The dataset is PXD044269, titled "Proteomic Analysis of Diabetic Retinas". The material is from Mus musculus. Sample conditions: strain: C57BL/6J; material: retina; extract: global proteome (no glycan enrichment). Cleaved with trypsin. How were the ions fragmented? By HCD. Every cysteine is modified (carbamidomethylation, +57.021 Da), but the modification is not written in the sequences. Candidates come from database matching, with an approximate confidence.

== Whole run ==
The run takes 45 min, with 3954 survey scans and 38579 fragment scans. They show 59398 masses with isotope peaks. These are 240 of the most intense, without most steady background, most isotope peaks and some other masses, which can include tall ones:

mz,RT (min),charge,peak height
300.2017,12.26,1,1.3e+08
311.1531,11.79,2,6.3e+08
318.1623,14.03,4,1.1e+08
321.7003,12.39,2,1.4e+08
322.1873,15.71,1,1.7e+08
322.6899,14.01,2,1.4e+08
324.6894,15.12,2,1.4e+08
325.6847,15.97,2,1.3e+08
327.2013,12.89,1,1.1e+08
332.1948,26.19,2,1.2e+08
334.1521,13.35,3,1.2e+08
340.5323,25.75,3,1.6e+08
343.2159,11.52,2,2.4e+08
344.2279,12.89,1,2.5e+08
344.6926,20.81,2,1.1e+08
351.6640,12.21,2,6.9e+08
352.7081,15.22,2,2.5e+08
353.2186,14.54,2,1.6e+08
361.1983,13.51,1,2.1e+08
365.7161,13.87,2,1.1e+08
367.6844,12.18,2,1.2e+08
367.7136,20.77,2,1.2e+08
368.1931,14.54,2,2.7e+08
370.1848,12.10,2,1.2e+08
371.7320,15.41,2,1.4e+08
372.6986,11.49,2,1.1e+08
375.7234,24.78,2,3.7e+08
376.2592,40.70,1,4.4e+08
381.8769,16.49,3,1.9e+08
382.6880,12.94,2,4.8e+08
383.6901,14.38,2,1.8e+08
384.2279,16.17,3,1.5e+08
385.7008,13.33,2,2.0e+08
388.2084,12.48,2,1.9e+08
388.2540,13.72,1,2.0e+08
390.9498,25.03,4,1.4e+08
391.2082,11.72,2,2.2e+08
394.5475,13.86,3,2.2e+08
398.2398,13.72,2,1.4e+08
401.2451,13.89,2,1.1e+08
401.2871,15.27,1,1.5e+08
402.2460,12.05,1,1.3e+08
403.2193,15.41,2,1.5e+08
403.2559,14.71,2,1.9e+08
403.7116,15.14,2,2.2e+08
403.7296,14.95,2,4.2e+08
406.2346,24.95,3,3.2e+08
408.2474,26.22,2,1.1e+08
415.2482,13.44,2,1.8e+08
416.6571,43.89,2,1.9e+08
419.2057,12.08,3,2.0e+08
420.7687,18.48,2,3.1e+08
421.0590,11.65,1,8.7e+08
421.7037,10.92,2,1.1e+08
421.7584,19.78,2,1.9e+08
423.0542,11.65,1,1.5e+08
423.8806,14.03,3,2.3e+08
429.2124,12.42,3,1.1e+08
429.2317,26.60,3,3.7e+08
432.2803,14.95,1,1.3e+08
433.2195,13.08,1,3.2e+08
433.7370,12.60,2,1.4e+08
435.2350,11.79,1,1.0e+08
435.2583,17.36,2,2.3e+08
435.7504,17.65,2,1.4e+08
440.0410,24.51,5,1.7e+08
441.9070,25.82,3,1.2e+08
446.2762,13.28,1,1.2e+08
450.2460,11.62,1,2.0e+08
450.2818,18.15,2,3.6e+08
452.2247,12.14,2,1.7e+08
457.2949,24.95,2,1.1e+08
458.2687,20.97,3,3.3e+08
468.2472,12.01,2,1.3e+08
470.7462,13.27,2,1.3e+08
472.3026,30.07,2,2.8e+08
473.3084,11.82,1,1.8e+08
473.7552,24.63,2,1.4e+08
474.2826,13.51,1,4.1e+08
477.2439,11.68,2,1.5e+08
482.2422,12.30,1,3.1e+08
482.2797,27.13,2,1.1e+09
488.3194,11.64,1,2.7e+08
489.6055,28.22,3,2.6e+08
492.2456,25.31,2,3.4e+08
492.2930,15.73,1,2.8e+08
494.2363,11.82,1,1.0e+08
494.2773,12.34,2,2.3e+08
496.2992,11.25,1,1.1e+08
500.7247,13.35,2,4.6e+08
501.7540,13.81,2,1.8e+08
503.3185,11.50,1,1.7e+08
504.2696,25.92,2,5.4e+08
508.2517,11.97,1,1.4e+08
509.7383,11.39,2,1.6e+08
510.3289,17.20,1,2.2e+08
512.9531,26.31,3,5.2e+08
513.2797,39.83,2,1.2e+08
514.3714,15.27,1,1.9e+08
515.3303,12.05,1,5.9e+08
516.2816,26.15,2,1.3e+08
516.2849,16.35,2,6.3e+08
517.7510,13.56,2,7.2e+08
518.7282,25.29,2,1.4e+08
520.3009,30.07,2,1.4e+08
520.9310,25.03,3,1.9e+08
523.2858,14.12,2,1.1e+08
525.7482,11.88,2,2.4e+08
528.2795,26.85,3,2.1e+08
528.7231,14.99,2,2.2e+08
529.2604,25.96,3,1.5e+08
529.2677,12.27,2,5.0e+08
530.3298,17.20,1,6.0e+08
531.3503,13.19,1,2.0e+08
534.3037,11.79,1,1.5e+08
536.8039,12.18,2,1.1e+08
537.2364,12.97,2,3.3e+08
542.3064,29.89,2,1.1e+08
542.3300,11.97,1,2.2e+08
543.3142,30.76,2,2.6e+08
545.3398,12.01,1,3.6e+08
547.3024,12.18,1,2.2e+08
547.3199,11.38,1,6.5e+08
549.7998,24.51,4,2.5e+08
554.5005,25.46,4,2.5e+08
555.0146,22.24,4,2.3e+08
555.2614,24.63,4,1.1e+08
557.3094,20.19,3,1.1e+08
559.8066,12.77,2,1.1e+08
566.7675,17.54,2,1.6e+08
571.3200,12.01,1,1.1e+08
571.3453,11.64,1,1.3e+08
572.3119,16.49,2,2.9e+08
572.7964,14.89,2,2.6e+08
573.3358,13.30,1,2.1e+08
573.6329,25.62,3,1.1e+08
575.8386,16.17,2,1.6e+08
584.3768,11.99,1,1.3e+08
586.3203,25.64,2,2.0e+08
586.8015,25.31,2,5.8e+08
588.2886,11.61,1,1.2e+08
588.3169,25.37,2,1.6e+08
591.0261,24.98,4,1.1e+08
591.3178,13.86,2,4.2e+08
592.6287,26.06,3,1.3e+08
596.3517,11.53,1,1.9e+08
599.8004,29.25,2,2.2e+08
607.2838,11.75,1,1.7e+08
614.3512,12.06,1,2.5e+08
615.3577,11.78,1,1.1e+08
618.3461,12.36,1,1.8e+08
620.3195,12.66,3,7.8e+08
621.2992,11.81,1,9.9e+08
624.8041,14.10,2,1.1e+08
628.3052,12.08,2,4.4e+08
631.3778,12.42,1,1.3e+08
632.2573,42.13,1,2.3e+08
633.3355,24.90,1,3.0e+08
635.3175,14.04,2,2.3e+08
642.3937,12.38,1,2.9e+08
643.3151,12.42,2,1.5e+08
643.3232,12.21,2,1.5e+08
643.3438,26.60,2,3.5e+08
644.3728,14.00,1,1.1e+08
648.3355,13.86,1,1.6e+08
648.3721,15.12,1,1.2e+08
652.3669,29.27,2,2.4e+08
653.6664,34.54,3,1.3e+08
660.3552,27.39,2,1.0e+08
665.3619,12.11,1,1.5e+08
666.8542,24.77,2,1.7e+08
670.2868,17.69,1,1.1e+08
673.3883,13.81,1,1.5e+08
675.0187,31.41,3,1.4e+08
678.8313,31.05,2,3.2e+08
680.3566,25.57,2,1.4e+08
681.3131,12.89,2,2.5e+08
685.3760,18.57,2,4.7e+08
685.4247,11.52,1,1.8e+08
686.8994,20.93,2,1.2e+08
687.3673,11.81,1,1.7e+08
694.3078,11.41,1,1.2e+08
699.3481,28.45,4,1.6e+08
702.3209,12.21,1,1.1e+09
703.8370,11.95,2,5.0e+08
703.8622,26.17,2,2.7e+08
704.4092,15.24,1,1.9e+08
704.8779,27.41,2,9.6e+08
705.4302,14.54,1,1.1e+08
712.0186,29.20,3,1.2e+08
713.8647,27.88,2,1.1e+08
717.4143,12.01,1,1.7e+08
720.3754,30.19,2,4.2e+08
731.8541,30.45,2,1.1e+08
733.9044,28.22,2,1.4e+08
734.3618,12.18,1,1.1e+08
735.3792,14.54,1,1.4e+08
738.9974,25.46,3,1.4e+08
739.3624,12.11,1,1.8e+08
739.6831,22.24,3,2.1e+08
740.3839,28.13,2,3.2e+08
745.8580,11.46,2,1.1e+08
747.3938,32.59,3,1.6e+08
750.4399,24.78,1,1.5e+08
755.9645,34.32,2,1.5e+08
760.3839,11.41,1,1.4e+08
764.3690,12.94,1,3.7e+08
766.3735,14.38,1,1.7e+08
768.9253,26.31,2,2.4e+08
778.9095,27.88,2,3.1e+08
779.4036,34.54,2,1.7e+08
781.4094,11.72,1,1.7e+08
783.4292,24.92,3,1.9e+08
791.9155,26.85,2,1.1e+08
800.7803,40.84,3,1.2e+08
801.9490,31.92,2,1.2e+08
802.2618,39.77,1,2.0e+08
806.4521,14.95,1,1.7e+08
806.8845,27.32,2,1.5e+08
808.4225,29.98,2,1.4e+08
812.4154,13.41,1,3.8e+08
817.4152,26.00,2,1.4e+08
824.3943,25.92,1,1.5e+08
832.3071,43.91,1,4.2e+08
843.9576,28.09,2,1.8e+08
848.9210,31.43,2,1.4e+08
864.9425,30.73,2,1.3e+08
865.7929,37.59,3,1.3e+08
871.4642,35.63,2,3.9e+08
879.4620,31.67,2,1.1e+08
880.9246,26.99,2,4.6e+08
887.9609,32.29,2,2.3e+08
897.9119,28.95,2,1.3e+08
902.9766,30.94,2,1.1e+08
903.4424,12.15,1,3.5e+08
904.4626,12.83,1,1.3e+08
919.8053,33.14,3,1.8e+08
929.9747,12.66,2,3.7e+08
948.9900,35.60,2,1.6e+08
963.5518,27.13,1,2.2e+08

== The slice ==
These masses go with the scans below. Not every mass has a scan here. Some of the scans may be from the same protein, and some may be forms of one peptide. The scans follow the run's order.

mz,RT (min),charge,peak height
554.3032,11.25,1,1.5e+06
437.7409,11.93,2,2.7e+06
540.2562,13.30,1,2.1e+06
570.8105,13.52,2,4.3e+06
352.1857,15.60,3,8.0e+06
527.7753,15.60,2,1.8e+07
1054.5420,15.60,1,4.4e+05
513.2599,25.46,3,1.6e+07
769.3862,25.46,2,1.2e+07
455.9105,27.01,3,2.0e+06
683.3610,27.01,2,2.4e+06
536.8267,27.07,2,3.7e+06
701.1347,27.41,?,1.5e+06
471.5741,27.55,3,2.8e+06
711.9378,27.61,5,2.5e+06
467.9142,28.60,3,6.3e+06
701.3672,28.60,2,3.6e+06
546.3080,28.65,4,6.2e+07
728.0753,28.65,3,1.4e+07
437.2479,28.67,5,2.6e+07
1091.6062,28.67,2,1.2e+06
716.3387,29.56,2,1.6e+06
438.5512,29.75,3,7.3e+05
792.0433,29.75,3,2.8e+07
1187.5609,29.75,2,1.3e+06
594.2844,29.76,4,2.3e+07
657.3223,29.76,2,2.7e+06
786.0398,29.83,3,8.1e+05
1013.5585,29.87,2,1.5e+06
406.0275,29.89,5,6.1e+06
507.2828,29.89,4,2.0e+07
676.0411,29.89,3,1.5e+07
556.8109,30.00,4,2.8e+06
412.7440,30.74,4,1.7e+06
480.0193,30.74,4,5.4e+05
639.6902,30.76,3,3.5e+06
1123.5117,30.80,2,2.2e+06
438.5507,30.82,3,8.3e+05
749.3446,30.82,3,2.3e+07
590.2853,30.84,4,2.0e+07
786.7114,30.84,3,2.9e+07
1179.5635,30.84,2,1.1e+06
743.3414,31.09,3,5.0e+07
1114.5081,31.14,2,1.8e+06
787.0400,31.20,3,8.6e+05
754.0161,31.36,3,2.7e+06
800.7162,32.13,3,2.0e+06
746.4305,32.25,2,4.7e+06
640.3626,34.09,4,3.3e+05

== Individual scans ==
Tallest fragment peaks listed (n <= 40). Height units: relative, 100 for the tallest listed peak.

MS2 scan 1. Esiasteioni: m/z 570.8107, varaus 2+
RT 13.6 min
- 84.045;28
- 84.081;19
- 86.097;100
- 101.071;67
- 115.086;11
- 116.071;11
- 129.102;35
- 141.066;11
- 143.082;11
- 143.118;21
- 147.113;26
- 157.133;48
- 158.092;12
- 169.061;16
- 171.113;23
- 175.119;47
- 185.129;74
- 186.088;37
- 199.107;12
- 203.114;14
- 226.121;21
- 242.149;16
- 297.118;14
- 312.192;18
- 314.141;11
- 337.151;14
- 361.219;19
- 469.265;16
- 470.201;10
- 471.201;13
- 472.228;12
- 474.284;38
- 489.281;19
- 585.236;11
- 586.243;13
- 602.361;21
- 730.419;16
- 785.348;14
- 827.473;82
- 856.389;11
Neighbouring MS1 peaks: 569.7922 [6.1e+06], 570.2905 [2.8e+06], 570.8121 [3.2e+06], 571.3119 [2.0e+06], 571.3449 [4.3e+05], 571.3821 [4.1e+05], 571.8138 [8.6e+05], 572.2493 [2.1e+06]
Interpreted peaks:
175.119	y_1
361.219	y_3
489.281	y_4
602.361	y_5
730.419	y_6
827.473	y_7
186.088	b_2
469.265	y_8-H2O++
169.061	b_2-NH3
297.118	b_3-NH3
158.092	a_2
226.121	int QP
242.149	int QL
84.045	imm(Q-NH3)
86.097	imm(L/I)
101.071	imm(Q)
Sequence: ANQPQLQSVR
Probability: 0.99

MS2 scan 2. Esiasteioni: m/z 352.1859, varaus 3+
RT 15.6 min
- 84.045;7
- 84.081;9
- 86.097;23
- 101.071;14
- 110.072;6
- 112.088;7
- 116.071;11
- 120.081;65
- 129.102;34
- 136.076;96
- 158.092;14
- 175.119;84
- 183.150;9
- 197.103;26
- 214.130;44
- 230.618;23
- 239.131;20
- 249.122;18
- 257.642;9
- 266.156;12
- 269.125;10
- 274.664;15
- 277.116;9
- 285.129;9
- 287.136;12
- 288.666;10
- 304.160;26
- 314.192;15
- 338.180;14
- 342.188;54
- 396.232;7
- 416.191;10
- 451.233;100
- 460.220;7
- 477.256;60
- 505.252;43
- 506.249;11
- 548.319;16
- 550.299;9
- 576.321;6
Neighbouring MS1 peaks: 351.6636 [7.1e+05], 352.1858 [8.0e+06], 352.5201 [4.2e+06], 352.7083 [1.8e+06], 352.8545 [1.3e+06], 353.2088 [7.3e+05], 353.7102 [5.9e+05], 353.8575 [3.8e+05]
Interpreted peaks:
175.119	y_1
304.160	y_2
451.233	y_3
550.299	y_4
214.130	b_2
342.188	b_3
505.252	b_4
158.092	y_1-NH3
287.136	y_2-NH3
197.103	b_2-NH3
314.192	a_3
477.256	a_4
249.122	int FE-CO
277.116	int FE
84.045	imm(E-H2O)
101.071	imm(Q)
112.088	imm(R-NH3)
120.081	imm(F)
136.076	imm(Y)
Sequence: GRQYVFER
Probability: 0.99

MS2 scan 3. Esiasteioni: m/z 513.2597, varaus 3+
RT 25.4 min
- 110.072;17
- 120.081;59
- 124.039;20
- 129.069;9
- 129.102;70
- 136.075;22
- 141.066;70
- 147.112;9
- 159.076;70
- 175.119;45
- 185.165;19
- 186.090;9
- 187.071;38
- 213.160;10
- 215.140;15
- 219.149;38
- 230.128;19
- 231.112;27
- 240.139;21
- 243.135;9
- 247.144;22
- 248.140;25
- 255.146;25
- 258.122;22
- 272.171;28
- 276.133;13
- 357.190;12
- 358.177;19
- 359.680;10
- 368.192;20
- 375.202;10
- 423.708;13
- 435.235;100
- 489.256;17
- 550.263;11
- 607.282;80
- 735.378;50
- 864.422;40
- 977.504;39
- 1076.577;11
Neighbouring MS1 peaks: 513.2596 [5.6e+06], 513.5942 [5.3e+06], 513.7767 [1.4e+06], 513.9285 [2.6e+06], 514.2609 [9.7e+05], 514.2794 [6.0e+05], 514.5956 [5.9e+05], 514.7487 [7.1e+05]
Interpreted peaks:
175.119	y_1
272.171	y_2
435.235	y_3
550.263	y_4
607.282	y_5
735.378	y_6
368.192	y_6++
864.422	y_7
977.504	y_8
489.256	y_8++
1076.577	y_9
187.071	b_2
255.146	y_2-NH3
359.680	y_6-NH3++
423.708	y_7-H2O++
159.076	a_2
185.165	int VL-CO
213.160	int VL
215.140	int LE-CO
219.149	int FV-CO
243.135	int LE
247.144	int FV
248.140	int QF-CO
276.133	int QF
375.202	int QFV
120.081	imm(F)
136.075	imm(Y)
Sequence: GEQFVLEKGDYPR
Probability: 0.99

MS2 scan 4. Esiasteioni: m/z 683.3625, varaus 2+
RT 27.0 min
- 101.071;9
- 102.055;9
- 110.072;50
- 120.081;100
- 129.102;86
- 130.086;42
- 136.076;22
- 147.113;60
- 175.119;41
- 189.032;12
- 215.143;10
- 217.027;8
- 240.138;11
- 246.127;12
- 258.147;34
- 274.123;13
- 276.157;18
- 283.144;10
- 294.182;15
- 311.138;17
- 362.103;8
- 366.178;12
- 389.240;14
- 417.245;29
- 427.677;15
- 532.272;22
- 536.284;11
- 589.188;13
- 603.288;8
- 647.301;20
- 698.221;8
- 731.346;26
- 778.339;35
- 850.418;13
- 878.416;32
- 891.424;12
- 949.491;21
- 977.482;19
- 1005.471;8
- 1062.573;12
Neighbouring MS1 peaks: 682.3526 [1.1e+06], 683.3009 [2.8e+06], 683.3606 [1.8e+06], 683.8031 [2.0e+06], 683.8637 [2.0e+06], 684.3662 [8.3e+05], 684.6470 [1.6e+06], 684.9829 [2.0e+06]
Interpreted peaks:
147.113	y_1
276.157	y_2
389.240	y_3
949.491	y_8
603.288	b_5
731.346	b_6
366.178	b_6++
878.416	b_7
977.482	b_8
129.102	y_1-H2O
130.086	y_1-NH3
258.147	y_2-H2O
850.418	a_7
101.071	imm(Q)
102.055	imm(E)
120.081	imm(F)
Sequence: [+42.0106]-AFRGEQFVLEK
Probability: 0.80

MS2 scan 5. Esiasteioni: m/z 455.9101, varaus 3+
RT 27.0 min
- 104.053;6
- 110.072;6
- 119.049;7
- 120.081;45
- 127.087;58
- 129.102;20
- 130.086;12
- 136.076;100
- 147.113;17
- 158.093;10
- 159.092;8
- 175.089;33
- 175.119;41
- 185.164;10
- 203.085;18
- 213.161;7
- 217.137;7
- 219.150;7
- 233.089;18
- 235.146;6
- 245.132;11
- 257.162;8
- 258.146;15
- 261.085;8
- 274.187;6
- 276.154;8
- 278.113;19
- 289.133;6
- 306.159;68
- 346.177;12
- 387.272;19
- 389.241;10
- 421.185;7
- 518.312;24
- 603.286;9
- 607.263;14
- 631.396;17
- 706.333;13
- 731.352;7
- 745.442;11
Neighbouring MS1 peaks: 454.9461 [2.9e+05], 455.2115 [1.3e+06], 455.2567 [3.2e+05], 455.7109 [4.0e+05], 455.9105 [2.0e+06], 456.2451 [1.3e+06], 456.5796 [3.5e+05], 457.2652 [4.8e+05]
Interpreted peaks:
147.113	y_1
276.154	y_2
389.241	y_3
603.286	b_5
731.352	b_6
129.102	y_1-H2O
130.086	y_1-NH3
258.146	y_2-H2O
120.081	imm(F)
Sequence: [+42.0106]-AFRGEQFVLEK
Probability: 0.55

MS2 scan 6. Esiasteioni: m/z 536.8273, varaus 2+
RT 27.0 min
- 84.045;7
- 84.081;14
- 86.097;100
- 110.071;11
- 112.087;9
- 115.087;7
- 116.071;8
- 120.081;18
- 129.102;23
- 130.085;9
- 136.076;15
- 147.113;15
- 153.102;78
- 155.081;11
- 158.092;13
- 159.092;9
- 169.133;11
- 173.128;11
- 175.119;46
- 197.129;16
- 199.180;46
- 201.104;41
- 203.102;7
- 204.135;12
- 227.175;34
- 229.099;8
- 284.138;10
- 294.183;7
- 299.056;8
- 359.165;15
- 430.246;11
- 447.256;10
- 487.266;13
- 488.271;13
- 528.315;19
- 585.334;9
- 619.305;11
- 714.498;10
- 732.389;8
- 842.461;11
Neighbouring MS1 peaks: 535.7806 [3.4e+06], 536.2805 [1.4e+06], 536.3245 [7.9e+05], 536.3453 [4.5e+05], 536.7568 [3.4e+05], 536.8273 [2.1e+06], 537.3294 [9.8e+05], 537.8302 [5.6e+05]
Interpreted peaks:
175.119	y_1
714.498	y_6
359.165	b_3
585.334	b_5
158.092	y_1-NH3
528.315	prec-NH3++
86.097	imm(L/I)
112.087	imm(R-NH3)
Sequence: RSDILLSLR
Probability: 0.40

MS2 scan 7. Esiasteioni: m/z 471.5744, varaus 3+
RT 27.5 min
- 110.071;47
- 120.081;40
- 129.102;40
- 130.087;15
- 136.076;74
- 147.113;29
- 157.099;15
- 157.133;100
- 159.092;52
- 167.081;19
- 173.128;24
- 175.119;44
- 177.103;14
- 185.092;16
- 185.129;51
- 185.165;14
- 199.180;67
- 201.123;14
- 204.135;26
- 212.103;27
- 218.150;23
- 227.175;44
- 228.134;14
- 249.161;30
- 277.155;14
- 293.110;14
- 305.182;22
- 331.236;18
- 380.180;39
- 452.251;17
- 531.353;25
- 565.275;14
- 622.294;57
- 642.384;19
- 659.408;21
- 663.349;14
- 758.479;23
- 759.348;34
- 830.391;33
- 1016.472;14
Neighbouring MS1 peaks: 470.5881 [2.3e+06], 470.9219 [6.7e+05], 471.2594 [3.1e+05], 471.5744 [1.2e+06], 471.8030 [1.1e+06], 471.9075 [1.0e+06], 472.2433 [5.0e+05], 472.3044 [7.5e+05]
Interpreted peaks:
175.119	y_1
565.275	y_4
622.294	y_5
759.348	y_6
380.180	y_6++
830.391	y_7
1016.472	y_8
110.071	imm(H)
120.081	imm(F)
159.092	imm(W)
Sequence: VPSLWAHGFQDR
Probability: 0.99

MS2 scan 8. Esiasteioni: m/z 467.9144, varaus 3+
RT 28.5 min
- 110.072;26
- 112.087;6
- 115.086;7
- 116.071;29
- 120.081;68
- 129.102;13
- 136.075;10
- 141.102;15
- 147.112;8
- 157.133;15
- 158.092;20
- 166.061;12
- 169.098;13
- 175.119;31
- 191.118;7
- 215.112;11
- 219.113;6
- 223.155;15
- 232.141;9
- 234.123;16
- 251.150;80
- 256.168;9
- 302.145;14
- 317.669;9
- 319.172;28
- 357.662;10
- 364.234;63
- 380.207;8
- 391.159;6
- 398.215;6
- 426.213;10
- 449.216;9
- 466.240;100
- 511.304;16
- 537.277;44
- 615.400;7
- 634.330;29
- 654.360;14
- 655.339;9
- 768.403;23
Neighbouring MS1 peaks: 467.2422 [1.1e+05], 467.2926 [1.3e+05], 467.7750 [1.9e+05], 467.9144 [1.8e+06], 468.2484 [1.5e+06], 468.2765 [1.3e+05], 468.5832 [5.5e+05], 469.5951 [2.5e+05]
Interpreted peaks:
175.119	y_1
232.141	y_2
319.172	y_3
466.240	y_4
537.277	y_5
634.330	y_6
317.669	y_6++
251.150	b_2
364.234	b_3
511.304	b_4
654.360	b_5
768.403	b_6
158.092	y_1-NH3
215.112	y_2-NH3
302.145	y_3-NH3
449.216	y_4-NH3
223.155	a_2
141.102	int PA-CO
169.098	int PA
191.118	int AF-CO
219.113	int AF
398.215	int HLF
110.072	imm(H)
112.087	imm(R-NH3)
120.081	imm(F)
Sequence: LHLFE[+14.0157]NPAFSGR
Probability: 0.90

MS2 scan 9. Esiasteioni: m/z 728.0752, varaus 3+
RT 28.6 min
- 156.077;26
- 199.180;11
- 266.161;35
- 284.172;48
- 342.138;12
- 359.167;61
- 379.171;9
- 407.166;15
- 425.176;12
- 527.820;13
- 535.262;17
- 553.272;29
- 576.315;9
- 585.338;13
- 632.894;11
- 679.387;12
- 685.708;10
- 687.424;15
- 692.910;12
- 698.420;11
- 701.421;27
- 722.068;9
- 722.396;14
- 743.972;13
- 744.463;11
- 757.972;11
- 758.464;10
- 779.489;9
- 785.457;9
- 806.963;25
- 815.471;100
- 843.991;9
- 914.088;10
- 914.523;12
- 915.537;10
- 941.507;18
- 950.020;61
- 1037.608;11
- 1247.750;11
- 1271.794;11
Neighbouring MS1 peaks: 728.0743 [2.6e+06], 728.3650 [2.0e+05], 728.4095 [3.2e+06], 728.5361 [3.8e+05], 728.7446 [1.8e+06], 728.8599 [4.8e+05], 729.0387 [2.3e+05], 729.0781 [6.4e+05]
Interpreted peaks:
284.172	y_2
553.272	y_5
359.167	b_3
585.338	b_5
698.420	b_6
785.457	b_7
527.820	b_9++
632.894	b_11++
701.421	b_12++
757.972	b_13++
815.471	b_14++
843.991	b_15++
950.020	b_17++
266.161	y_2-H2O
535.262	y_5-H2O
342.138	b_3-NH3
1037.608	b_9-NH3
1247.750	b_11-NH3
692.910	b_12-NH3++
806.963	b_14-NH3++
941.507	b_17-NH3++
722.068	prec-H2O+++
722.396	prec-NH3+++
407.166	int GPDH
576.315	int PLHID
Sequence: RSDILLSLRPLHIDGPDHK
Probability: 0.99

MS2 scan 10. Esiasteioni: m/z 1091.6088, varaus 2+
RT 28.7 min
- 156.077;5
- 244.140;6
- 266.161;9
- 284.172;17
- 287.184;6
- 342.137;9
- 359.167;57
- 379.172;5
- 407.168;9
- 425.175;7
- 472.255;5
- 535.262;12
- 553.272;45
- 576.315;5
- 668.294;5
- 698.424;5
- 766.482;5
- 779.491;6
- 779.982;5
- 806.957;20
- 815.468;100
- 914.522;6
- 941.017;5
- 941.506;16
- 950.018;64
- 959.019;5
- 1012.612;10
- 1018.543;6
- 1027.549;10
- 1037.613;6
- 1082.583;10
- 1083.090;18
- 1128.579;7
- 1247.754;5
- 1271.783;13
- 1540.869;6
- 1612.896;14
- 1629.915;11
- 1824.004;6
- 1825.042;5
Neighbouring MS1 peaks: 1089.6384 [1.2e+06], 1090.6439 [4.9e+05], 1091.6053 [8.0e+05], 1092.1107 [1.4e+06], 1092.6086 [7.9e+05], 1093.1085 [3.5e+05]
The same neutral mass as scan 9, at another charge and at about the same time. Shared peaks include scan 9's b_3, b_6, b_14++, b_17++, y_2 and y_5.
Interpreted peaks:
284.172	y_2
553.272	y_5
668.294	y_6
1128.579	y_10
244.140	b_2
359.167	b_3
472.255	b_4
698.424	b_6
1629.915	b_14
815.468	b_14++
950.018	b_17++
1018.543	b_18++
266.161	y_2-H2O
535.262	y_5-H2O
342.137	b_3-NH3
1037.613	b_9-NH3
1247.754	b_11-NH3
1612.896	b_14-NH3
806.957	b_14-NH3++
941.017	b_17-H2O++
941.506	b_17-NH3++
1082.583	prec-H2O++
1083.090	prec-NH3++
407.168	int GPDH
576.315	int PLHID
Sequence: RSDILLSLRPLHIDGPDHK
Probability: 0.99

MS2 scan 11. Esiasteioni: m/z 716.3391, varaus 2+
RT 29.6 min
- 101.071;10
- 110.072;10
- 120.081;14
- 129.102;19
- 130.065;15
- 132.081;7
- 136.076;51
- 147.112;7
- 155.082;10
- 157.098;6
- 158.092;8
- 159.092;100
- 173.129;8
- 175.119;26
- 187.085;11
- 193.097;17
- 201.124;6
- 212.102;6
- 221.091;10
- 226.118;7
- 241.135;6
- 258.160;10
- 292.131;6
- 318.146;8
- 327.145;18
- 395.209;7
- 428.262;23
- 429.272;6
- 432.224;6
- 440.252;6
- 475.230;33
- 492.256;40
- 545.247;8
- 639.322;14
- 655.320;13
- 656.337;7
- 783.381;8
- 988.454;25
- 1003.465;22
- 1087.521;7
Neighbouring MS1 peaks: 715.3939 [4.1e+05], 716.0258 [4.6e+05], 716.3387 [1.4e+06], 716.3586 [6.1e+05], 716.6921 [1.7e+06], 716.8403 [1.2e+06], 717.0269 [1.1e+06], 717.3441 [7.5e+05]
Interpreted peaks:
175.119	y_1
395.209	y_3
492.256	y_4
639.322	y_5
988.454	y_8
1087.521	y_9
158.092	y_1-NH3
475.230	y_4-NH3
327.145	b_3-H2O
129.102	int VG-CO
155.082	int PG
157.098	int VG
193.097	int GY-CO
221.091	int GY
318.146	int PGY
120.081	imm(F)
136.076	imm(Y)
159.092	imm(W)
Sequence: GTWVGYEFPGYR
Probability: 0.99

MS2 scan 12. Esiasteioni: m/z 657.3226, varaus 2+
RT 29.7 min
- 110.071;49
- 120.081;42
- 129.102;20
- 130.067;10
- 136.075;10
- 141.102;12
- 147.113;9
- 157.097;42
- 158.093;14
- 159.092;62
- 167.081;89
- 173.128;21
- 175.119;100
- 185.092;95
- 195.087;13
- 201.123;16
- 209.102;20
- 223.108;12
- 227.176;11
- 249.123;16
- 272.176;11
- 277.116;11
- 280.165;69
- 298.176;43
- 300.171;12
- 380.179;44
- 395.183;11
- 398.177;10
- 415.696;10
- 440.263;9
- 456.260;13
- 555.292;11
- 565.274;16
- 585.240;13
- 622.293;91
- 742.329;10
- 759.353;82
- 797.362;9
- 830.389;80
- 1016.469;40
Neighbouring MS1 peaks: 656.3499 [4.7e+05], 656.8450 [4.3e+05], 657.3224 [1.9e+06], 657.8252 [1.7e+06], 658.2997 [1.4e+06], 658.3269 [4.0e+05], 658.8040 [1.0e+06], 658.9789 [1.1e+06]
Compared with scan 7, the neutral mass is about 99.07 Da lighter. Shared peaks include that scan's y_1, y_4, y_5, y_6, y_6++, y_7 and y_8.
Interpreted peaks:
175.119	y_1
565.274	y_4
622.293	y_5
759.353	y_6
380.179	y_6++
830.389	y_7
415.696	y_7++
1016.469	y_8
185.092	b_2
298.176	b_3
555.292	b_5
158.093	y_1-NH3
742.329	y_6-NH3
167.081	b_2-H2O
280.165	b_3-H2O
157.097	a_2
173.128	int SL-CO
195.087	int HG
201.123	int SL
209.102	int AH
272.176	int LW-CO
300.171	int LW
395.183	int WAH
110.071	imm(H)
120.081	imm(F)
159.092	imm(W)
Sequence: PSLWAHGFQDR
Probability: 0.99

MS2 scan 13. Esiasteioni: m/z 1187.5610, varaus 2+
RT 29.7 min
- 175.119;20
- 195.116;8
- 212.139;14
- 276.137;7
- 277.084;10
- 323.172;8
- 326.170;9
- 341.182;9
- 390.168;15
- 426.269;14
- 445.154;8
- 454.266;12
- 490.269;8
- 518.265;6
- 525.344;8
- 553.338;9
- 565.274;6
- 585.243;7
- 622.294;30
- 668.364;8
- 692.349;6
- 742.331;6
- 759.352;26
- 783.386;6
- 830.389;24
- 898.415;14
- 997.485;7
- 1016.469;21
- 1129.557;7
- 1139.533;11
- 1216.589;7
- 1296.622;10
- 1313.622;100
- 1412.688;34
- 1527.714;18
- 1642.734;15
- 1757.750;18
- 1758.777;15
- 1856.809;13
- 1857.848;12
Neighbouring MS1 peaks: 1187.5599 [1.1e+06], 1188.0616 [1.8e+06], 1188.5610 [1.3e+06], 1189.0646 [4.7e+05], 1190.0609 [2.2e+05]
Against scan 7, this peptide measures about 961.41 Da heavier. Recurring here: scan 7's y_1, y_4, y_5, y_6, y_7 and y_8.
Interpreted peaks:
175.119	y_1
565.274	y_4
622.294	y_5
759.352	y_6
830.389	y_7
1016.469	y_8
1129.557	y_9
1216.589	y_10
1313.622	y_11
1412.688	y_12
1527.714	y_13
1642.734	y_14
276.137	b_2
518.265	b_4
742.331	y_6-NH3
1296.622	y_11-NH3
212.139	b_2-CH4SO
341.182	b_3-CH4SO
454.266	b_4-CH4SO
553.338	b_5-CH4SO
668.364	b_6-CH4SO
783.386	b_7-CH4SO
898.415	b_8-CH4SO
997.485	b_9-CH4SO
490.269	a_4
277.084	int M[+15.9949]E
390.168	int M[+15.9949]EI
445.154	int VDDD
692.349	int PSLWAH
Sequence: KM[+15.9949]EIVDDDVPSLWAHGFQDR
Probability: 0.99

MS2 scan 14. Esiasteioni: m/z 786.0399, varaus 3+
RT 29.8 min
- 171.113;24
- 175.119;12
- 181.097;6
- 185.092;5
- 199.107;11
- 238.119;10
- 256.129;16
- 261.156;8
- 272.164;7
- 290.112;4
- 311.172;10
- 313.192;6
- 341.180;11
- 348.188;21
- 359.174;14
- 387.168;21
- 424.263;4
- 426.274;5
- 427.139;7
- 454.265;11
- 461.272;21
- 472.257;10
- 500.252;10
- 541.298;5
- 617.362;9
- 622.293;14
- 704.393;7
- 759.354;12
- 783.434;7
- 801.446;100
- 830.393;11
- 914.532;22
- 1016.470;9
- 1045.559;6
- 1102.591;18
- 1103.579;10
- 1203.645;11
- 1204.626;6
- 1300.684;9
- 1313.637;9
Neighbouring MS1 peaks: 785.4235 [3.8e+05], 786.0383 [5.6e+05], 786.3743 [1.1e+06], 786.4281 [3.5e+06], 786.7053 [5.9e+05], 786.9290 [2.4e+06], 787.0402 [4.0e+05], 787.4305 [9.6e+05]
Interpreted peaks: no assignments
Sequence: unassigned

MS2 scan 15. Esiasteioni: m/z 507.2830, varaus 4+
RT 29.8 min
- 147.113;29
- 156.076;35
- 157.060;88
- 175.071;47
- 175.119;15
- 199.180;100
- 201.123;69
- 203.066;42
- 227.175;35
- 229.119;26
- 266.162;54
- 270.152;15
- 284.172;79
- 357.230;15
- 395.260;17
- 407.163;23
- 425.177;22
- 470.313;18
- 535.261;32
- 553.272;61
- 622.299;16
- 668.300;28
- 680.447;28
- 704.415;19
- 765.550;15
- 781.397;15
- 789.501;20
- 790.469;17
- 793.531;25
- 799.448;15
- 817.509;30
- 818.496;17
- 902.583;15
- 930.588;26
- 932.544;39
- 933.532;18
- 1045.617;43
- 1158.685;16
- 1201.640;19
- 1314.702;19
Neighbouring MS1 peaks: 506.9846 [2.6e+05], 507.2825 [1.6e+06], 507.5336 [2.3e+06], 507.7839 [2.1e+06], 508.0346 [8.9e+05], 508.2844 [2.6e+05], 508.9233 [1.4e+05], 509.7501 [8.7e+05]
Compared with scan 10, the neutral mass is about 156.10 Da lighter. The peaks in common include that scan's y_2, y_5 and y_6. Moved by the same mass: scan 10's b_3 to 203.066 (b_2 here).
Interpreted peaks:
147.113	y_1
284.172	y_2
553.272	y_5
668.300	y_6
799.448	y_14++
203.066	b_2
266.162	y_2-H2O
535.261	y_5-H2O
175.071	a_2
Sequence: SDILLSLRPLHIDGPDHK
Probability: 0.90

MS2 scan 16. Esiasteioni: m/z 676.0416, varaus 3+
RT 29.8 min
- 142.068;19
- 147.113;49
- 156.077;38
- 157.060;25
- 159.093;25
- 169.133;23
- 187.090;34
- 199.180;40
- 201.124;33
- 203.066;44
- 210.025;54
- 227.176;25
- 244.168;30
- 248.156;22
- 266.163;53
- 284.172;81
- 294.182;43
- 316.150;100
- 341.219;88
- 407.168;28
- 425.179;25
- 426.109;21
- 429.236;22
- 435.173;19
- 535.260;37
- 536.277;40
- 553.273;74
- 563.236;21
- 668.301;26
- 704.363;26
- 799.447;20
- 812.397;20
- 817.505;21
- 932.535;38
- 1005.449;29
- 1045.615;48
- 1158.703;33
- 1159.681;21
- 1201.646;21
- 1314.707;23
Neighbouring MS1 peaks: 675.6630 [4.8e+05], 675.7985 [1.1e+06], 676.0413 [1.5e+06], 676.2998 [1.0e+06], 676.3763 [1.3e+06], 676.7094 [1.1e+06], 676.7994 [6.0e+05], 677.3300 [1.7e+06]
Same neutral mass as scan 15, in a different charge state and at about the same time. Shared peaks include scan 15's b_2, y_1, y_2, y_5, y_6 and y_14++.
Interpreted peaks:
147.113	y_1
284.172	y_2
553.273	y_5
668.301	y_6
799.447	y_14++
203.066	b_2
316.150	b_3
429.236	b_4
266.163	y_2-H2O
535.260	y_5-H2O
407.168	int GPDH
Sequence: SDILLSLRPLHIDGPDHK
Probability: 0.90

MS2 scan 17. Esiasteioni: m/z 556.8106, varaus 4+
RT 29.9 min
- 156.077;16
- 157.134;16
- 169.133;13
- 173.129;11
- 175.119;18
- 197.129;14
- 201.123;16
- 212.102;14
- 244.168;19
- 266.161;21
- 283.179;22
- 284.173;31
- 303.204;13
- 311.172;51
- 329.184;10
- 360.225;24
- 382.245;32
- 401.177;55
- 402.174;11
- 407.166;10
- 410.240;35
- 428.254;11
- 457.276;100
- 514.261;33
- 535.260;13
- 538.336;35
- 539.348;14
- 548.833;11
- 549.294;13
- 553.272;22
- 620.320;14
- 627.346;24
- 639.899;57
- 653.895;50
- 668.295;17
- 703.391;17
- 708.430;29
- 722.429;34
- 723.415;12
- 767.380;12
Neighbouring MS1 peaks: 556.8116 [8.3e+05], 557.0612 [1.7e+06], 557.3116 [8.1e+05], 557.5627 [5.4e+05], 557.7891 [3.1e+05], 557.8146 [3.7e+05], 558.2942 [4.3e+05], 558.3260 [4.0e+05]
Against scan 9, this peptide measures about 42.01 Da heavier. The peaks in common include scan 9's y_2 and y_5. Moved by the same mass, divided by the ion's charge: that scan's b_3 to 401.177, b_5 to 627.346, b_9++ to 548.833, b_11++ to 653.895, b_12++ to 722.429.
Interpreted peaks:
284.173	y_2
553.272	y_5
668.295	y_6
401.177	b_3
514.261	b_4
627.346	b_5
548.833	b_9++
653.895	b_11++
722.429	b_12++
266.161	y_2-H2O
535.260	y_5-H2O
407.166	int GPDH
Sequence: [+42.0106]-RSDILLSLRPLHIDGPDHK
Probability: 0.75

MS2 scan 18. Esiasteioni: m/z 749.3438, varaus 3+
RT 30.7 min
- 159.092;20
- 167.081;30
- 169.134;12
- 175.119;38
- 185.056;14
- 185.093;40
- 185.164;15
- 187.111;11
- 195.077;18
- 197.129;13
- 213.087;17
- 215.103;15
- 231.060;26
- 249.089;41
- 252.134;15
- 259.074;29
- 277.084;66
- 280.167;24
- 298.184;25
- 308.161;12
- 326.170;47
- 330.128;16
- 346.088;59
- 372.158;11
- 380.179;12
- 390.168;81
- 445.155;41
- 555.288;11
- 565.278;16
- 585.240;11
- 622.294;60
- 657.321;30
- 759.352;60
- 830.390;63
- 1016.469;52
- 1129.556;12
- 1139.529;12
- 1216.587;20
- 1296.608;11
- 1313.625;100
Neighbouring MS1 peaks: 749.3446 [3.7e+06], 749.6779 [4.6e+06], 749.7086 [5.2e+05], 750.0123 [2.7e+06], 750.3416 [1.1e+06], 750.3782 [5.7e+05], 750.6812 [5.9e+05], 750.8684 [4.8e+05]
Against scan 13, this peptide measures about 128.10 Da lighter. Recurring here: that scan's y_4, y_5, y_6, y_7, y_8, y_9, y_10 and y_11. Shifted by that mass: that scan's b_4 to 390.168 (b_3 here).
Interpreted peaks:
175.119	y_1
565.278	y_4
622.294	y_5
759.352	y_6
380.179	y_6++
830.390	y_7
1016.469	y_8
1129.556	y_9
1216.587	y_10
1313.625	y_11
657.321	y_11++
277.084	b_2
390.168	b_3
1296.608	y_11-NH3
213.087	b_2-CH4SO
259.074	b_2-H2O
326.170	b_3-CH4SO
372.158	b_3-H2O
249.089	a_2
167.081	int PS-H2O
169.134	int VP-CO
185.093	int PS
197.129	int VP
215.103	int VD
231.060	int DD
330.128	int VDD
346.088	int DDD
445.155	int VDDD
555.288	int PSLWA
159.092	imm(W)
Sequence: M[+15.9949]EIVDDDVPSLWAHGFQDR
Probability: 0.99

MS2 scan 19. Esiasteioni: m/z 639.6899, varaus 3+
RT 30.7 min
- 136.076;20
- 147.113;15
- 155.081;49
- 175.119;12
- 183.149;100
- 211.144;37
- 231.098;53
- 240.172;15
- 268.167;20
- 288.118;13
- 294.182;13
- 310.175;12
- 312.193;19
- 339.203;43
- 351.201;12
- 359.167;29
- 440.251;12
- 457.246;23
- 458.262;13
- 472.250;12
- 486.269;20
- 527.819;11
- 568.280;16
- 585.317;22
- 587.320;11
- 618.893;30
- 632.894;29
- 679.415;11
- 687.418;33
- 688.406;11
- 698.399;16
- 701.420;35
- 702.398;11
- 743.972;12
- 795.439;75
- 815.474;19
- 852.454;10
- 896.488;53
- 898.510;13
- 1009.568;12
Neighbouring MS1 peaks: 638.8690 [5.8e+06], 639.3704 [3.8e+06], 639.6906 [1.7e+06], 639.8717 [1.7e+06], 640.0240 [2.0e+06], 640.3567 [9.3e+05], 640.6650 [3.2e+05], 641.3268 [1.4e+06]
Relative to scan 10, this peptide measures about 265.16 Da lighter. Shared peaks include that scan's b_3, b_4 and b_14++. Moved by the same mass: scan 10's y_5 to 288.118 (y_3 here).
Interpreted peaks:
231.098	y_2
288.118	y_3
359.167	b_3
472.250	b_4
527.819	b_9++
632.894	b_11++
701.420	b_12++
815.474	b_14++
Sequence: RSDILLSLRPLHIDGPD
Probability: 0.90

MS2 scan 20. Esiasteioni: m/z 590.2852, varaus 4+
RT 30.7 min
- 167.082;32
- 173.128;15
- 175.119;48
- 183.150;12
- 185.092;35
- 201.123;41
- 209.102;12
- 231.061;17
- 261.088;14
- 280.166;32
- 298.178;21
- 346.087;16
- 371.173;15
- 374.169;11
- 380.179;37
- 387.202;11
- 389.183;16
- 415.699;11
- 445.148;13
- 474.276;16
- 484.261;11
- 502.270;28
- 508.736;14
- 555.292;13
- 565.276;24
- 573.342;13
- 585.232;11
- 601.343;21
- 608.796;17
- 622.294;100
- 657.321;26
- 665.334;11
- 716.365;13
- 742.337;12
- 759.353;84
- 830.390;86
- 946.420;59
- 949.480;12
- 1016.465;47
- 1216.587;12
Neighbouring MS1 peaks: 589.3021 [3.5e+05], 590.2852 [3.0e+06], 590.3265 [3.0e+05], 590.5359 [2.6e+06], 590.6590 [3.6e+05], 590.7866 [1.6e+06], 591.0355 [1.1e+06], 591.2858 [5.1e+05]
Relative to scan 13, this peptide measures about 16.00 Da lighter. Recurring here: that scan's y_1, y_4, y_5, y_6, y_7, y_8 and y_10. Moved by the same mass: that scan's b_4 to 502.270.
Interpreted peaks:
175.119	y_1
565.276	y_4
622.294	y_5
759.353	y_6
380.179	y_6++
830.390	y_7
415.699	y_7++
1016.465	y_8
508.736	y_8++
1216.587	y_10
608.796	y_10++
657.321	y_11++
389.183	b_3
502.270	b_4
601.343	b_5
716.365	b_6
946.420	b_8
371.173	b_3-H2O
484.261	b_4-H2O
474.276	a_4
573.342	a_5
167.082	int PS-H2O
173.128	int SL-CO
185.092	int PS
201.123	int SL
209.102	int AH
231.061	int DD
280.166	int PSL-H2O
298.178	int PSL
346.087	int DDD
387.202	int SLW
555.292	int PSLWA
Sequence: KMEIVDDDVPSLWAHGFQDR
Probability: 0.99

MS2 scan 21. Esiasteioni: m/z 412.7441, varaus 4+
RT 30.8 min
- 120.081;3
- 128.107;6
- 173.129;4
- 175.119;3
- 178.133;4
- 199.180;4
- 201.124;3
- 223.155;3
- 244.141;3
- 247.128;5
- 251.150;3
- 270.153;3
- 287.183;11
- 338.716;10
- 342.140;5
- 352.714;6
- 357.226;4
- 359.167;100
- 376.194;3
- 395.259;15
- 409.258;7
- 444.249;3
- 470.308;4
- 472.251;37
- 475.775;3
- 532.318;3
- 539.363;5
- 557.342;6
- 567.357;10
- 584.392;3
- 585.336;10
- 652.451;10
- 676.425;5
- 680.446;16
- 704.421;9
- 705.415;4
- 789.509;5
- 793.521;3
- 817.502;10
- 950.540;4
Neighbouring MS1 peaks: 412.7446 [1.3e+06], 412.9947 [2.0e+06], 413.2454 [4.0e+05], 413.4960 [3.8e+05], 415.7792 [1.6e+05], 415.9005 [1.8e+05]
Against scan 10, this peptide measures about 534.26 Da lighter. Shared peaks include scan 10's b_2, b_3 and b_4.
Interpreted peaks:
247.128	y_2
950.540	y_8
475.775	y_8++
532.318	y_9++
244.141	b_2
359.167	b_3
472.251	b_4
585.336	b_5
342.140	b_3-NH3
557.342	a_5
173.129	int LS-CO
201.124	int LS
223.155	int LH-CO
251.150	int LH
357.226	int SLR
470.308	int LSLR
Sequence: RSDILLSLRPLHID
Probability: 0.90

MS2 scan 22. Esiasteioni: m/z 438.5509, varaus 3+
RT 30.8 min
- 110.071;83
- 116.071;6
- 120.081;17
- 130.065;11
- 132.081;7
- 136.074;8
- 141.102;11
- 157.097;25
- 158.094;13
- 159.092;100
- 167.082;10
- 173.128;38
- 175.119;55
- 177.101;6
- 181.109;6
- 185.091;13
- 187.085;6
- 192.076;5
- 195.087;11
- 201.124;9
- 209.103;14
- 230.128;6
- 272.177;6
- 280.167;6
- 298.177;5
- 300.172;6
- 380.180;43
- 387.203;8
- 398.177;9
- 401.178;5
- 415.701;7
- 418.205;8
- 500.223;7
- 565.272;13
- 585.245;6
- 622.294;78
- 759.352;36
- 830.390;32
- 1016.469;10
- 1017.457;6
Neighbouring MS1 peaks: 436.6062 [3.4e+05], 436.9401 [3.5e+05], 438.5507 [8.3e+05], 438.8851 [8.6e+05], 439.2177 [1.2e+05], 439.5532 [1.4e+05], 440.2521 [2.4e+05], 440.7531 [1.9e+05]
Same neutral mass as scan 12, in a different charge state. Shared peaks include scan 12's y_1, y_4, y_5, y_6, y_6++, y_7, y_7++ and y_8.
Interpreted peaks:
175.119	y_1
418.205	y_3
565.272	y_4
622.294	y_5
759.352	y_6
380.180	y_6++
830.390	y_7
415.701	y_7++
1016.469	y_8
185.091	b_2
298.177	b_3
158.094	y_1-NH3
401.178	y_3-NH3
500.223	y_8-NH3++
167.082	b_2-H2O
280.167	b_3-H2O
157.097	a_2
173.128	int SL-CO
181.109	int AH-CO
195.087	int HG
201.124	int SL
209.103	int AH
272.177	int LW-CO
300.172	int LW
387.203	int SLW
110.071	imm(H)
120.081	imm(F)
159.092	imm(W)
Sequence: PSLWAHGFQDR
Probability: 0.99

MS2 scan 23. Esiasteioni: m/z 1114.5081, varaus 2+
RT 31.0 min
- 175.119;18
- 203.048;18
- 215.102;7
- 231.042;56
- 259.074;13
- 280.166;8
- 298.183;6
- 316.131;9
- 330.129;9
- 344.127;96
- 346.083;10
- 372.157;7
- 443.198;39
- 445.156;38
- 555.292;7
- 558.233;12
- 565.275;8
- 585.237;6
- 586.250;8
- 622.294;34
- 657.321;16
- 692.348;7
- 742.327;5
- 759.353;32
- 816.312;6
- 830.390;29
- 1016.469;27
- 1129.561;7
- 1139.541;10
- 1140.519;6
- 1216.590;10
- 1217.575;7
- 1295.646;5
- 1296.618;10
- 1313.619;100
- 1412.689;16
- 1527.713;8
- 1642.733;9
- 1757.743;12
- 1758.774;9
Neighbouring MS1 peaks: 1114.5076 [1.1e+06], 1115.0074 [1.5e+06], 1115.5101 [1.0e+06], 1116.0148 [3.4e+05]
Relative to scan 18, the neutral mass is about 18.01 Da lighter. Shared peaks include scan 18's y_5, y_6, y_7, y_8, y_9, y_10, y_11 and y_11++. Shifted by that mass: that scan's b_2 to 259.074, b_3 to 372.157.
Interpreted peaks:
175.119	y_1
565.275	y_4
622.294	y_5
759.353	y_6
830.390	y_7
1016.469	y_8
1129.561	y_9
1216.590	y_10
1313.619	y_11
657.321	y_11++
1412.689	y_12
1527.713	y_13
1642.733	y_14
259.074	b_2
372.157	b_3
586.250	b_5
816.312	b_7
742.327	y_6-NH3
1295.646	y_11-H2O
1296.618	y_11-NH3
215.102	int VD
330.129	int VDD
445.156	int VDDD
555.292	int PSLWA
692.348	int PSLWAH
Sequence: M[+15.9949]E[-18.0106]IVDDDVPSLWAHGFQDR
Probability: 0.90

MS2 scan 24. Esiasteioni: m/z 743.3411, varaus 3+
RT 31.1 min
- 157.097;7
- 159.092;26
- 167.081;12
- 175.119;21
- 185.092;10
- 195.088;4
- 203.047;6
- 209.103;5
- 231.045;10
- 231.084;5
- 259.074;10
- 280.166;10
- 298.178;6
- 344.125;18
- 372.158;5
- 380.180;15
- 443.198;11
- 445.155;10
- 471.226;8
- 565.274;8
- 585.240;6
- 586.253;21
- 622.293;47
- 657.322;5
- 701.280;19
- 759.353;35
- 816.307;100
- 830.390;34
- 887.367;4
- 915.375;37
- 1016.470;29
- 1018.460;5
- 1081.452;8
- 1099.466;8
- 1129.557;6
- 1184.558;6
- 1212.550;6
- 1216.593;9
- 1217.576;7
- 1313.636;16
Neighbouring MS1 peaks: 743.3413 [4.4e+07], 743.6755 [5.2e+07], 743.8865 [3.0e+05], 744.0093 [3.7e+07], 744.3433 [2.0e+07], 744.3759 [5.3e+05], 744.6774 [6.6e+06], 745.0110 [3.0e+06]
The same neutral mass as scan 23, in a different charge state and at about the same time. Recurring here: that scan's y_5, y_6, y_7, y_8, y_9, y_10, y_11 and y_11++.
Interpreted peaks:
175.119	y_1
565.274	y_4
622.293	y_5
759.353	y_6
380.180	y_6++
830.390	y_7
1016.470	y_8
1129.557	y_9
1216.593	y_10
1313.636	y_11
657.322	y_11++
259.074	b_2
372.158	b_3
471.226	b_4
586.253	b_5
701.280	b_6
816.307	b_7
915.375	b_8
1099.466	b_10
1212.550	b_11
1081.452	b_10-H2O
157.097	int PS-CO
167.081	int PS-H2O
185.092	int PS
195.088	int HG
209.103	int AH
280.166	int PSL-H2O
298.178	int PSL
445.155	int VDDD
159.092	imm(W)
Sequence: M[+15.9949]E[-18.0106]IVDDDVPSLWAHGFQDR
Probability: 0.90

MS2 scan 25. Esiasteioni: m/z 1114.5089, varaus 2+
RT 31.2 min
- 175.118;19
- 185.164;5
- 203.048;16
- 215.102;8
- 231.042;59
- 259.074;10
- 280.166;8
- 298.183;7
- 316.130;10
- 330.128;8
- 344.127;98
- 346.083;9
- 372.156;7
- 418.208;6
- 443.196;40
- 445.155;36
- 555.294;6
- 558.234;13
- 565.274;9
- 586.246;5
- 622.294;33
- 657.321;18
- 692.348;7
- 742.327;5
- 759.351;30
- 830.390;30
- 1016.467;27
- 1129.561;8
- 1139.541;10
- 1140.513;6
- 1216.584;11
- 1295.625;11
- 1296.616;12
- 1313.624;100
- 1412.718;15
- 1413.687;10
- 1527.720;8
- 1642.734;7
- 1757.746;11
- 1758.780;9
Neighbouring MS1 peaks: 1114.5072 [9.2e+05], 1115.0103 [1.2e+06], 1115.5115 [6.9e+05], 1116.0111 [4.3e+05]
The same precursor as scan 23 and at about the same time. Recurring here: scan 23's y_8, y_9, y_10, y_11, y_11++, y_12, y_13 and y_14.
Interpreted peaks:
175.118	y_1
418.208	y_3
565.274	y_4
622.294	y_5
759.351	y_6
830.390	y_7
1016.467	y_8
1129.561	y_9
1216.584	y_10
1313.624	y_11
657.321	y_11++
1412.718	y_12
1527.720	y_13
1642.734	y_14
259.074	b_2
372.156	b_3
586.246	b_5
742.327	y_6-NH3
1295.625	y_11-H2O
1296.616	y_11-NH3
215.102	int VD
330.128	int VDD
445.155	int VDDD
555.294	int PSLWA
692.348	int PSLWAH
Sequence: M[+15.9949]E[-18.0106]IVDDDVPSLWAHGFQDR
Probability: 0.85

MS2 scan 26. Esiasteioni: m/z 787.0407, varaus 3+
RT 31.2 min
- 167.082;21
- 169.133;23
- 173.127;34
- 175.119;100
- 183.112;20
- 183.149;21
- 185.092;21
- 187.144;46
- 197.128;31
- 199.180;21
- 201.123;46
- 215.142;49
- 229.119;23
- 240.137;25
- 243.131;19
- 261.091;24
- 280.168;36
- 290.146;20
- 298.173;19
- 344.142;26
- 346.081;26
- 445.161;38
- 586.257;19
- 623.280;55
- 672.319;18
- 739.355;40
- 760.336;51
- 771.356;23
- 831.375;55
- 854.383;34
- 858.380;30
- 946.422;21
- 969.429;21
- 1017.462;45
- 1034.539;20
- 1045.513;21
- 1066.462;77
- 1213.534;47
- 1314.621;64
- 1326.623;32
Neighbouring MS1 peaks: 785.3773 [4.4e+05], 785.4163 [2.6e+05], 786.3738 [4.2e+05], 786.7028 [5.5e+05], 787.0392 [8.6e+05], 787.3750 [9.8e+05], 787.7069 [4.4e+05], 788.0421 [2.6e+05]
Compared with scan 20, this peptide measures about 0.99 Da heavier. The peaks in common include scan 20's b_8 and y_1. Shifted by that mass: scan 20's y_5 to 623.280, y_6 to 760.336, y_7 to 831.375, y_8 to 1017.462.
Interpreted peaks:
175.119	y_1
290.146	y_2
623.280	y_5
760.336	y_6
831.375	y_7
1017.462	y_8
1314.621	y_11
946.422	b_8
Sequence: KMEIVDDDVPSLWAHGFQ[+0.9840]DR
Probability: 0.85

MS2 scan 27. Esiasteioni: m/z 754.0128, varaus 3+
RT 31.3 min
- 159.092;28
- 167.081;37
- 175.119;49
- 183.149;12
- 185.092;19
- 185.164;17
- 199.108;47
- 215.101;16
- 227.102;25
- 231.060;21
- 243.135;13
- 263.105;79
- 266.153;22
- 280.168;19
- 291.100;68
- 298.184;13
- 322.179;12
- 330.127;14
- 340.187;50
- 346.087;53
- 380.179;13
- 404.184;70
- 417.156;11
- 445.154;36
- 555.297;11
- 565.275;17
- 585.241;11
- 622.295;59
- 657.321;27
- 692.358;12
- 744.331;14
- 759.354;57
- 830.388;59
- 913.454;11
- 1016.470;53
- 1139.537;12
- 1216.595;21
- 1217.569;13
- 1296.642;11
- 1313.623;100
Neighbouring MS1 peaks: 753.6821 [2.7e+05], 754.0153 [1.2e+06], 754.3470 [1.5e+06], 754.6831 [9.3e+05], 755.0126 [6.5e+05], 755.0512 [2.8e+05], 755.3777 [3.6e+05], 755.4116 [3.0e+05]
Relative to scan 18, this peptide measures about 14.01 Da heavier. Recurring here: that scan's y_5, y_6, y_6++, y_7, y_8, y_10, y_11 and y_11++. Shifted by that mass: scan 18's b_3 to 404.184.
Interpreted peaks:
175.119	y_1
565.275	y_4
622.295	y_5
759.354	y_6
380.179	y_6++
830.388	y_7
1016.470	y_8
1216.595	y_10
1313.623	y_11
657.321	y_11++
291.100	b_2
404.184	b_3
227.102	b_2-CH4SO
340.187	b_3-CH4SO
263.105	a_2
167.081	int PS-H2O
185.092	int PS
215.101	int VD
231.060	int DD
330.127	int VDD
346.087	int DDD
445.154	int VDDD
159.092	imm(W)
Sequence: M[+15.9949]E[+14.0157]IVDDDVPSLWAHGFQDR
Probability: 0.90

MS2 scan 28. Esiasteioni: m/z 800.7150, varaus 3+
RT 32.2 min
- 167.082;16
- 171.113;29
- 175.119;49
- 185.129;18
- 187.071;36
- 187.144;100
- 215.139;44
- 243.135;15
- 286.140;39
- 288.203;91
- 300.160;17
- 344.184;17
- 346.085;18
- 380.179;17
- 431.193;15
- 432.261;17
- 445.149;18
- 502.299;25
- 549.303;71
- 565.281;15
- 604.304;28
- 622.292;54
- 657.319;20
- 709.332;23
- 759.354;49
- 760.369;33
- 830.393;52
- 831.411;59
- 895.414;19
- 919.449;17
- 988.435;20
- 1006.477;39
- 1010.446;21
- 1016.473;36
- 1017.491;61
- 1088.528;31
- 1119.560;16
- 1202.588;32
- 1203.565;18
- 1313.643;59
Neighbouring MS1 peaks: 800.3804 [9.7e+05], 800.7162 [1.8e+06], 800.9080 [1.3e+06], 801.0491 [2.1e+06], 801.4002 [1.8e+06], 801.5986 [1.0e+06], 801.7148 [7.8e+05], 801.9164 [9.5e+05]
Against scan 20, the neutral mass is about 42.01 Da heavier. Recurring here: scan 20's y_1, y_4, y_5, y_6, y_6++, y_7, y_8 and y_11++. Shifted by that mass: scan 20's b_3 to 431.193, b_8 to 988.435.
Interpreted peaks:
175.119	y_1
565.281	y_4
622.292	y_5
759.354	y_6
380.179	y_6++
830.393	y_7
1016.473	y_8
1313.643	y_11
657.319	y_11++
171.113	b_1
431.193	b_3
988.435	b_8
Sequence: [+42.0106]-KMEIVDDDVPSLWAHGFQDR
Probability: 0.90

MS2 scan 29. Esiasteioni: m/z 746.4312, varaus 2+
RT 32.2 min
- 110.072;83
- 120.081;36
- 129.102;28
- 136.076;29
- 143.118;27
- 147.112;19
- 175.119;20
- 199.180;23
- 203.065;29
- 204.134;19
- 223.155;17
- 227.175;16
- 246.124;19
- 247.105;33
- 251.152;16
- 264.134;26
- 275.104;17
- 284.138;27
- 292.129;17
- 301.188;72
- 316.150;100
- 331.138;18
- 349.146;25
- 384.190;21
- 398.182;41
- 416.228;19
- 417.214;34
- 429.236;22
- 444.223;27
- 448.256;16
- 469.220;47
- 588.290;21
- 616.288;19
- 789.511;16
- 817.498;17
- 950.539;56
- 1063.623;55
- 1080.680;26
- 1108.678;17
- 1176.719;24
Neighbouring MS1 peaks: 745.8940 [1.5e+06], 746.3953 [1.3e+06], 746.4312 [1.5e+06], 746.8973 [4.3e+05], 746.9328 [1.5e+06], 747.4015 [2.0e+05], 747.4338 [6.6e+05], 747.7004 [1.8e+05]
Relative to scan 21, the neutral mass is about 156.10 Da lighter. Shared peaks include that scan's y_8. Shifted by that mass: scan 21's b_3 to 203.065 (b_2 here), b_4 to 316.150 (b_3 here), b_5 to 429.236 (b_4 here).
Interpreted peaks:
384.190	y_3
950.539	y_8
1063.623	y_9
1176.719	y_10
203.065	b_2
316.150	b_3
429.236	b_4
1108.678	b_10
1080.680	a_10
110.072	imm(H)
Sequence: SDILLSLRPLHID
Probability: 0.70

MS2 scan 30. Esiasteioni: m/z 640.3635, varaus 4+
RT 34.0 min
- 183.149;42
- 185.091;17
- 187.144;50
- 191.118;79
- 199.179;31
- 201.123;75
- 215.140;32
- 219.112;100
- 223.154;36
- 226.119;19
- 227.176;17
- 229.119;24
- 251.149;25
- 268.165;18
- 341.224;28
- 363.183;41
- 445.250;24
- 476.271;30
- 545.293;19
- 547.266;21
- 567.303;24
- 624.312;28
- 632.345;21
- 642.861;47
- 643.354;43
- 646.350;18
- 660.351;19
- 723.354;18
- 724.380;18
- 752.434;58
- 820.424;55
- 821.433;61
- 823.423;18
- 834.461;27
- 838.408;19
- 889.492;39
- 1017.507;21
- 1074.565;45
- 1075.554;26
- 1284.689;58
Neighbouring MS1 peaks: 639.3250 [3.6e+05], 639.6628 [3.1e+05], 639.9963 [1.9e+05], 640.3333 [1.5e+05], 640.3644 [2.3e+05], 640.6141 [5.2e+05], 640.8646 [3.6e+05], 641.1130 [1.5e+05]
Interpreted peaks:
752.434	y_6
889.492	y_7
445.250	y_7++
1074.565	y_9
1284.689	y_11
642.861	y_11++
219.112	b_2
724.380	b_7-NH3
191.118	a_2
268.165	int GLP
547.266	int PSPQH
660.351	int PSPQHI
Sequence: FALPSPQHILGLPIGQHIYLSTR
Probability: 0.60

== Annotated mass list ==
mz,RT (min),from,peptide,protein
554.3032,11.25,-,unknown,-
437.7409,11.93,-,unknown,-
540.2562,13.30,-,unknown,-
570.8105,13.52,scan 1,ANQPQLQSVR,Crybb3
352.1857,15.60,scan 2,GRQYVFER,Crybb3
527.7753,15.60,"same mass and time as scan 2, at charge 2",GRQYVFER,Crybb3
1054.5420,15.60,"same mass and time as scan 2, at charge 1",GRQYVFER,Crybb3
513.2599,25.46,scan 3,GEQFVLEKGDYPR,Crybb3
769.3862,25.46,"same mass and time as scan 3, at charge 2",GEQFVLEKGDYPR,Crybb3
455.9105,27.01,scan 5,[+42.0106]-AFRGEQFVLEK (uncertain),"Crybb3, if the peptide is right"
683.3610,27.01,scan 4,[+42.0106]-AFRGEQFVLEK (uncertain),"Crybb3, if the peptide is right"
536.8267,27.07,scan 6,RSDILLSLR (only a guess),"Crybb3, if the peptide is right"
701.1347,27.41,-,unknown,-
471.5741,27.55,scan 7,VPSLWAHGFQDR,Crybb3
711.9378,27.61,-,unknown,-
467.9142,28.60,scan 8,LHLFE[+14.0157]NPAFSGR,Crybb3
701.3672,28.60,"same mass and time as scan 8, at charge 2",LHLFE[+14.0157]NPAFSGR,Crybb3
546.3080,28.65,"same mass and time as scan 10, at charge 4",RSDILLSLRPLHIDGPDHK,Crybb3
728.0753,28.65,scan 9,RSDILLSLRPLHIDGPDHK,Crybb3
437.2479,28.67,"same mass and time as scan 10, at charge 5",RSDILLSLRPLHIDGPDHK,Crybb3
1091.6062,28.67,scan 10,RSDILLSLRPLHIDGPDHK,Crybb3
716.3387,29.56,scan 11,GTWVGYEFPGYR,Crybb3
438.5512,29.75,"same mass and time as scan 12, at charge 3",PSLWAHGFQDR,Crybb3
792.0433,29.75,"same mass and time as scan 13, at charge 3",KM[+15.9949]EIVDDDVPSLWAHGFQDR,Crybb3
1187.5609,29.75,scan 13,KM[+15.9949]EIVDDDVPSLWAHGFQDR,Crybb3
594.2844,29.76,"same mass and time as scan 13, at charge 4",KM[+15.9949]EIVDDDVPSLWAHGFQDR,Crybb3
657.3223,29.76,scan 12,PSLWAHGFQDR,Crybb3
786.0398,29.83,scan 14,unknown,-
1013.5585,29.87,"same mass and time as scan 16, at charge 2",SDILLSLRPLHIDGPDHK,Crybb3
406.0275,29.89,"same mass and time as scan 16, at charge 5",SDILLSLRPLHIDGPDHK,Crybb3
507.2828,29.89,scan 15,SDILLSLRPLHIDGPDHK,Crybb3
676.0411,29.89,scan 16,SDILLSLRPLHIDGPDHK,Crybb3
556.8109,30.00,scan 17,[+42.0106]-RSDILLSLRPLHIDGPDHK (uncertain),"Crybb3, if the peptide is right"
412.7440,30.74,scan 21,RSDILLSLRPLHID,Crybb3
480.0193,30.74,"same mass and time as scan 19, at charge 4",RSDILLSLRPLHIDGPD,Crybb3
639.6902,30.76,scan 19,RSDILLSLRPLHIDGPD,Crybb3
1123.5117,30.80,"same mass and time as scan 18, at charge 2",M[+15.9949]EIVDDDVPSLWAHGFQDR,Crybb3
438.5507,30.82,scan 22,PSLWAHGFQDR,Crybb3
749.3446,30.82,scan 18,M[+15.9949]EIVDDDVPSLWAHGFQDR,Crybb3
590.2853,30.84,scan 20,KMEIVDDDVPSLWAHGFQDR,Crybb3
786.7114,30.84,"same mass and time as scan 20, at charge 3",KMEIVDDDVPSLWAHGFQDR,Crybb3
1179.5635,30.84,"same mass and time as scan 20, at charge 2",KMEIVDDDVPSLWAHGFQDR,Crybb3
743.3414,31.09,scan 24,M[+15.9949]E[-18.0106]IVDDDVPSLWAHGFQDR,Crybb3
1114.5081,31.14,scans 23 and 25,M[+15.9949]E[-18.0106]IVDDDVPSLWAHGFQDR,Crybb3
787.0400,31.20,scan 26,KMEIVDDDVPSLWAHGFQ[+0.9840]DR,Crybb3
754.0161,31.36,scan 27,M[+15.9949]E[+14.0157]IVDDDVPSLWAHGFQDR,Crybb3
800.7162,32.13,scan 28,[+42.0106]-KMEIVDDDVPSLWAHGFQDR,Crybb3
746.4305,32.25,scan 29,SDILLSLRPLHID (uncertain),"Crybb3, if the peptide is right"
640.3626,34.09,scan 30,FALPSPQHILGLPIGQHIYLSTR (uncertain),"Cyb5r3, if the peptide is right"

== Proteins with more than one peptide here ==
- Scans 1, 2, 3, 7, 8, 9, 10, 11, 12, 13, 15, 16, 18, 19, 20, 21, 22, 23, 24, 25, 26, 27 and 28: 13 peptides of Beta-crystallin B3 (Crybb3, Q9JJU9). These scans cover residues 76-88, 97-147, 156-175 and 186-195 of its 211 residues. Scans 4, 5, 6, 17 and 29 may belong here too.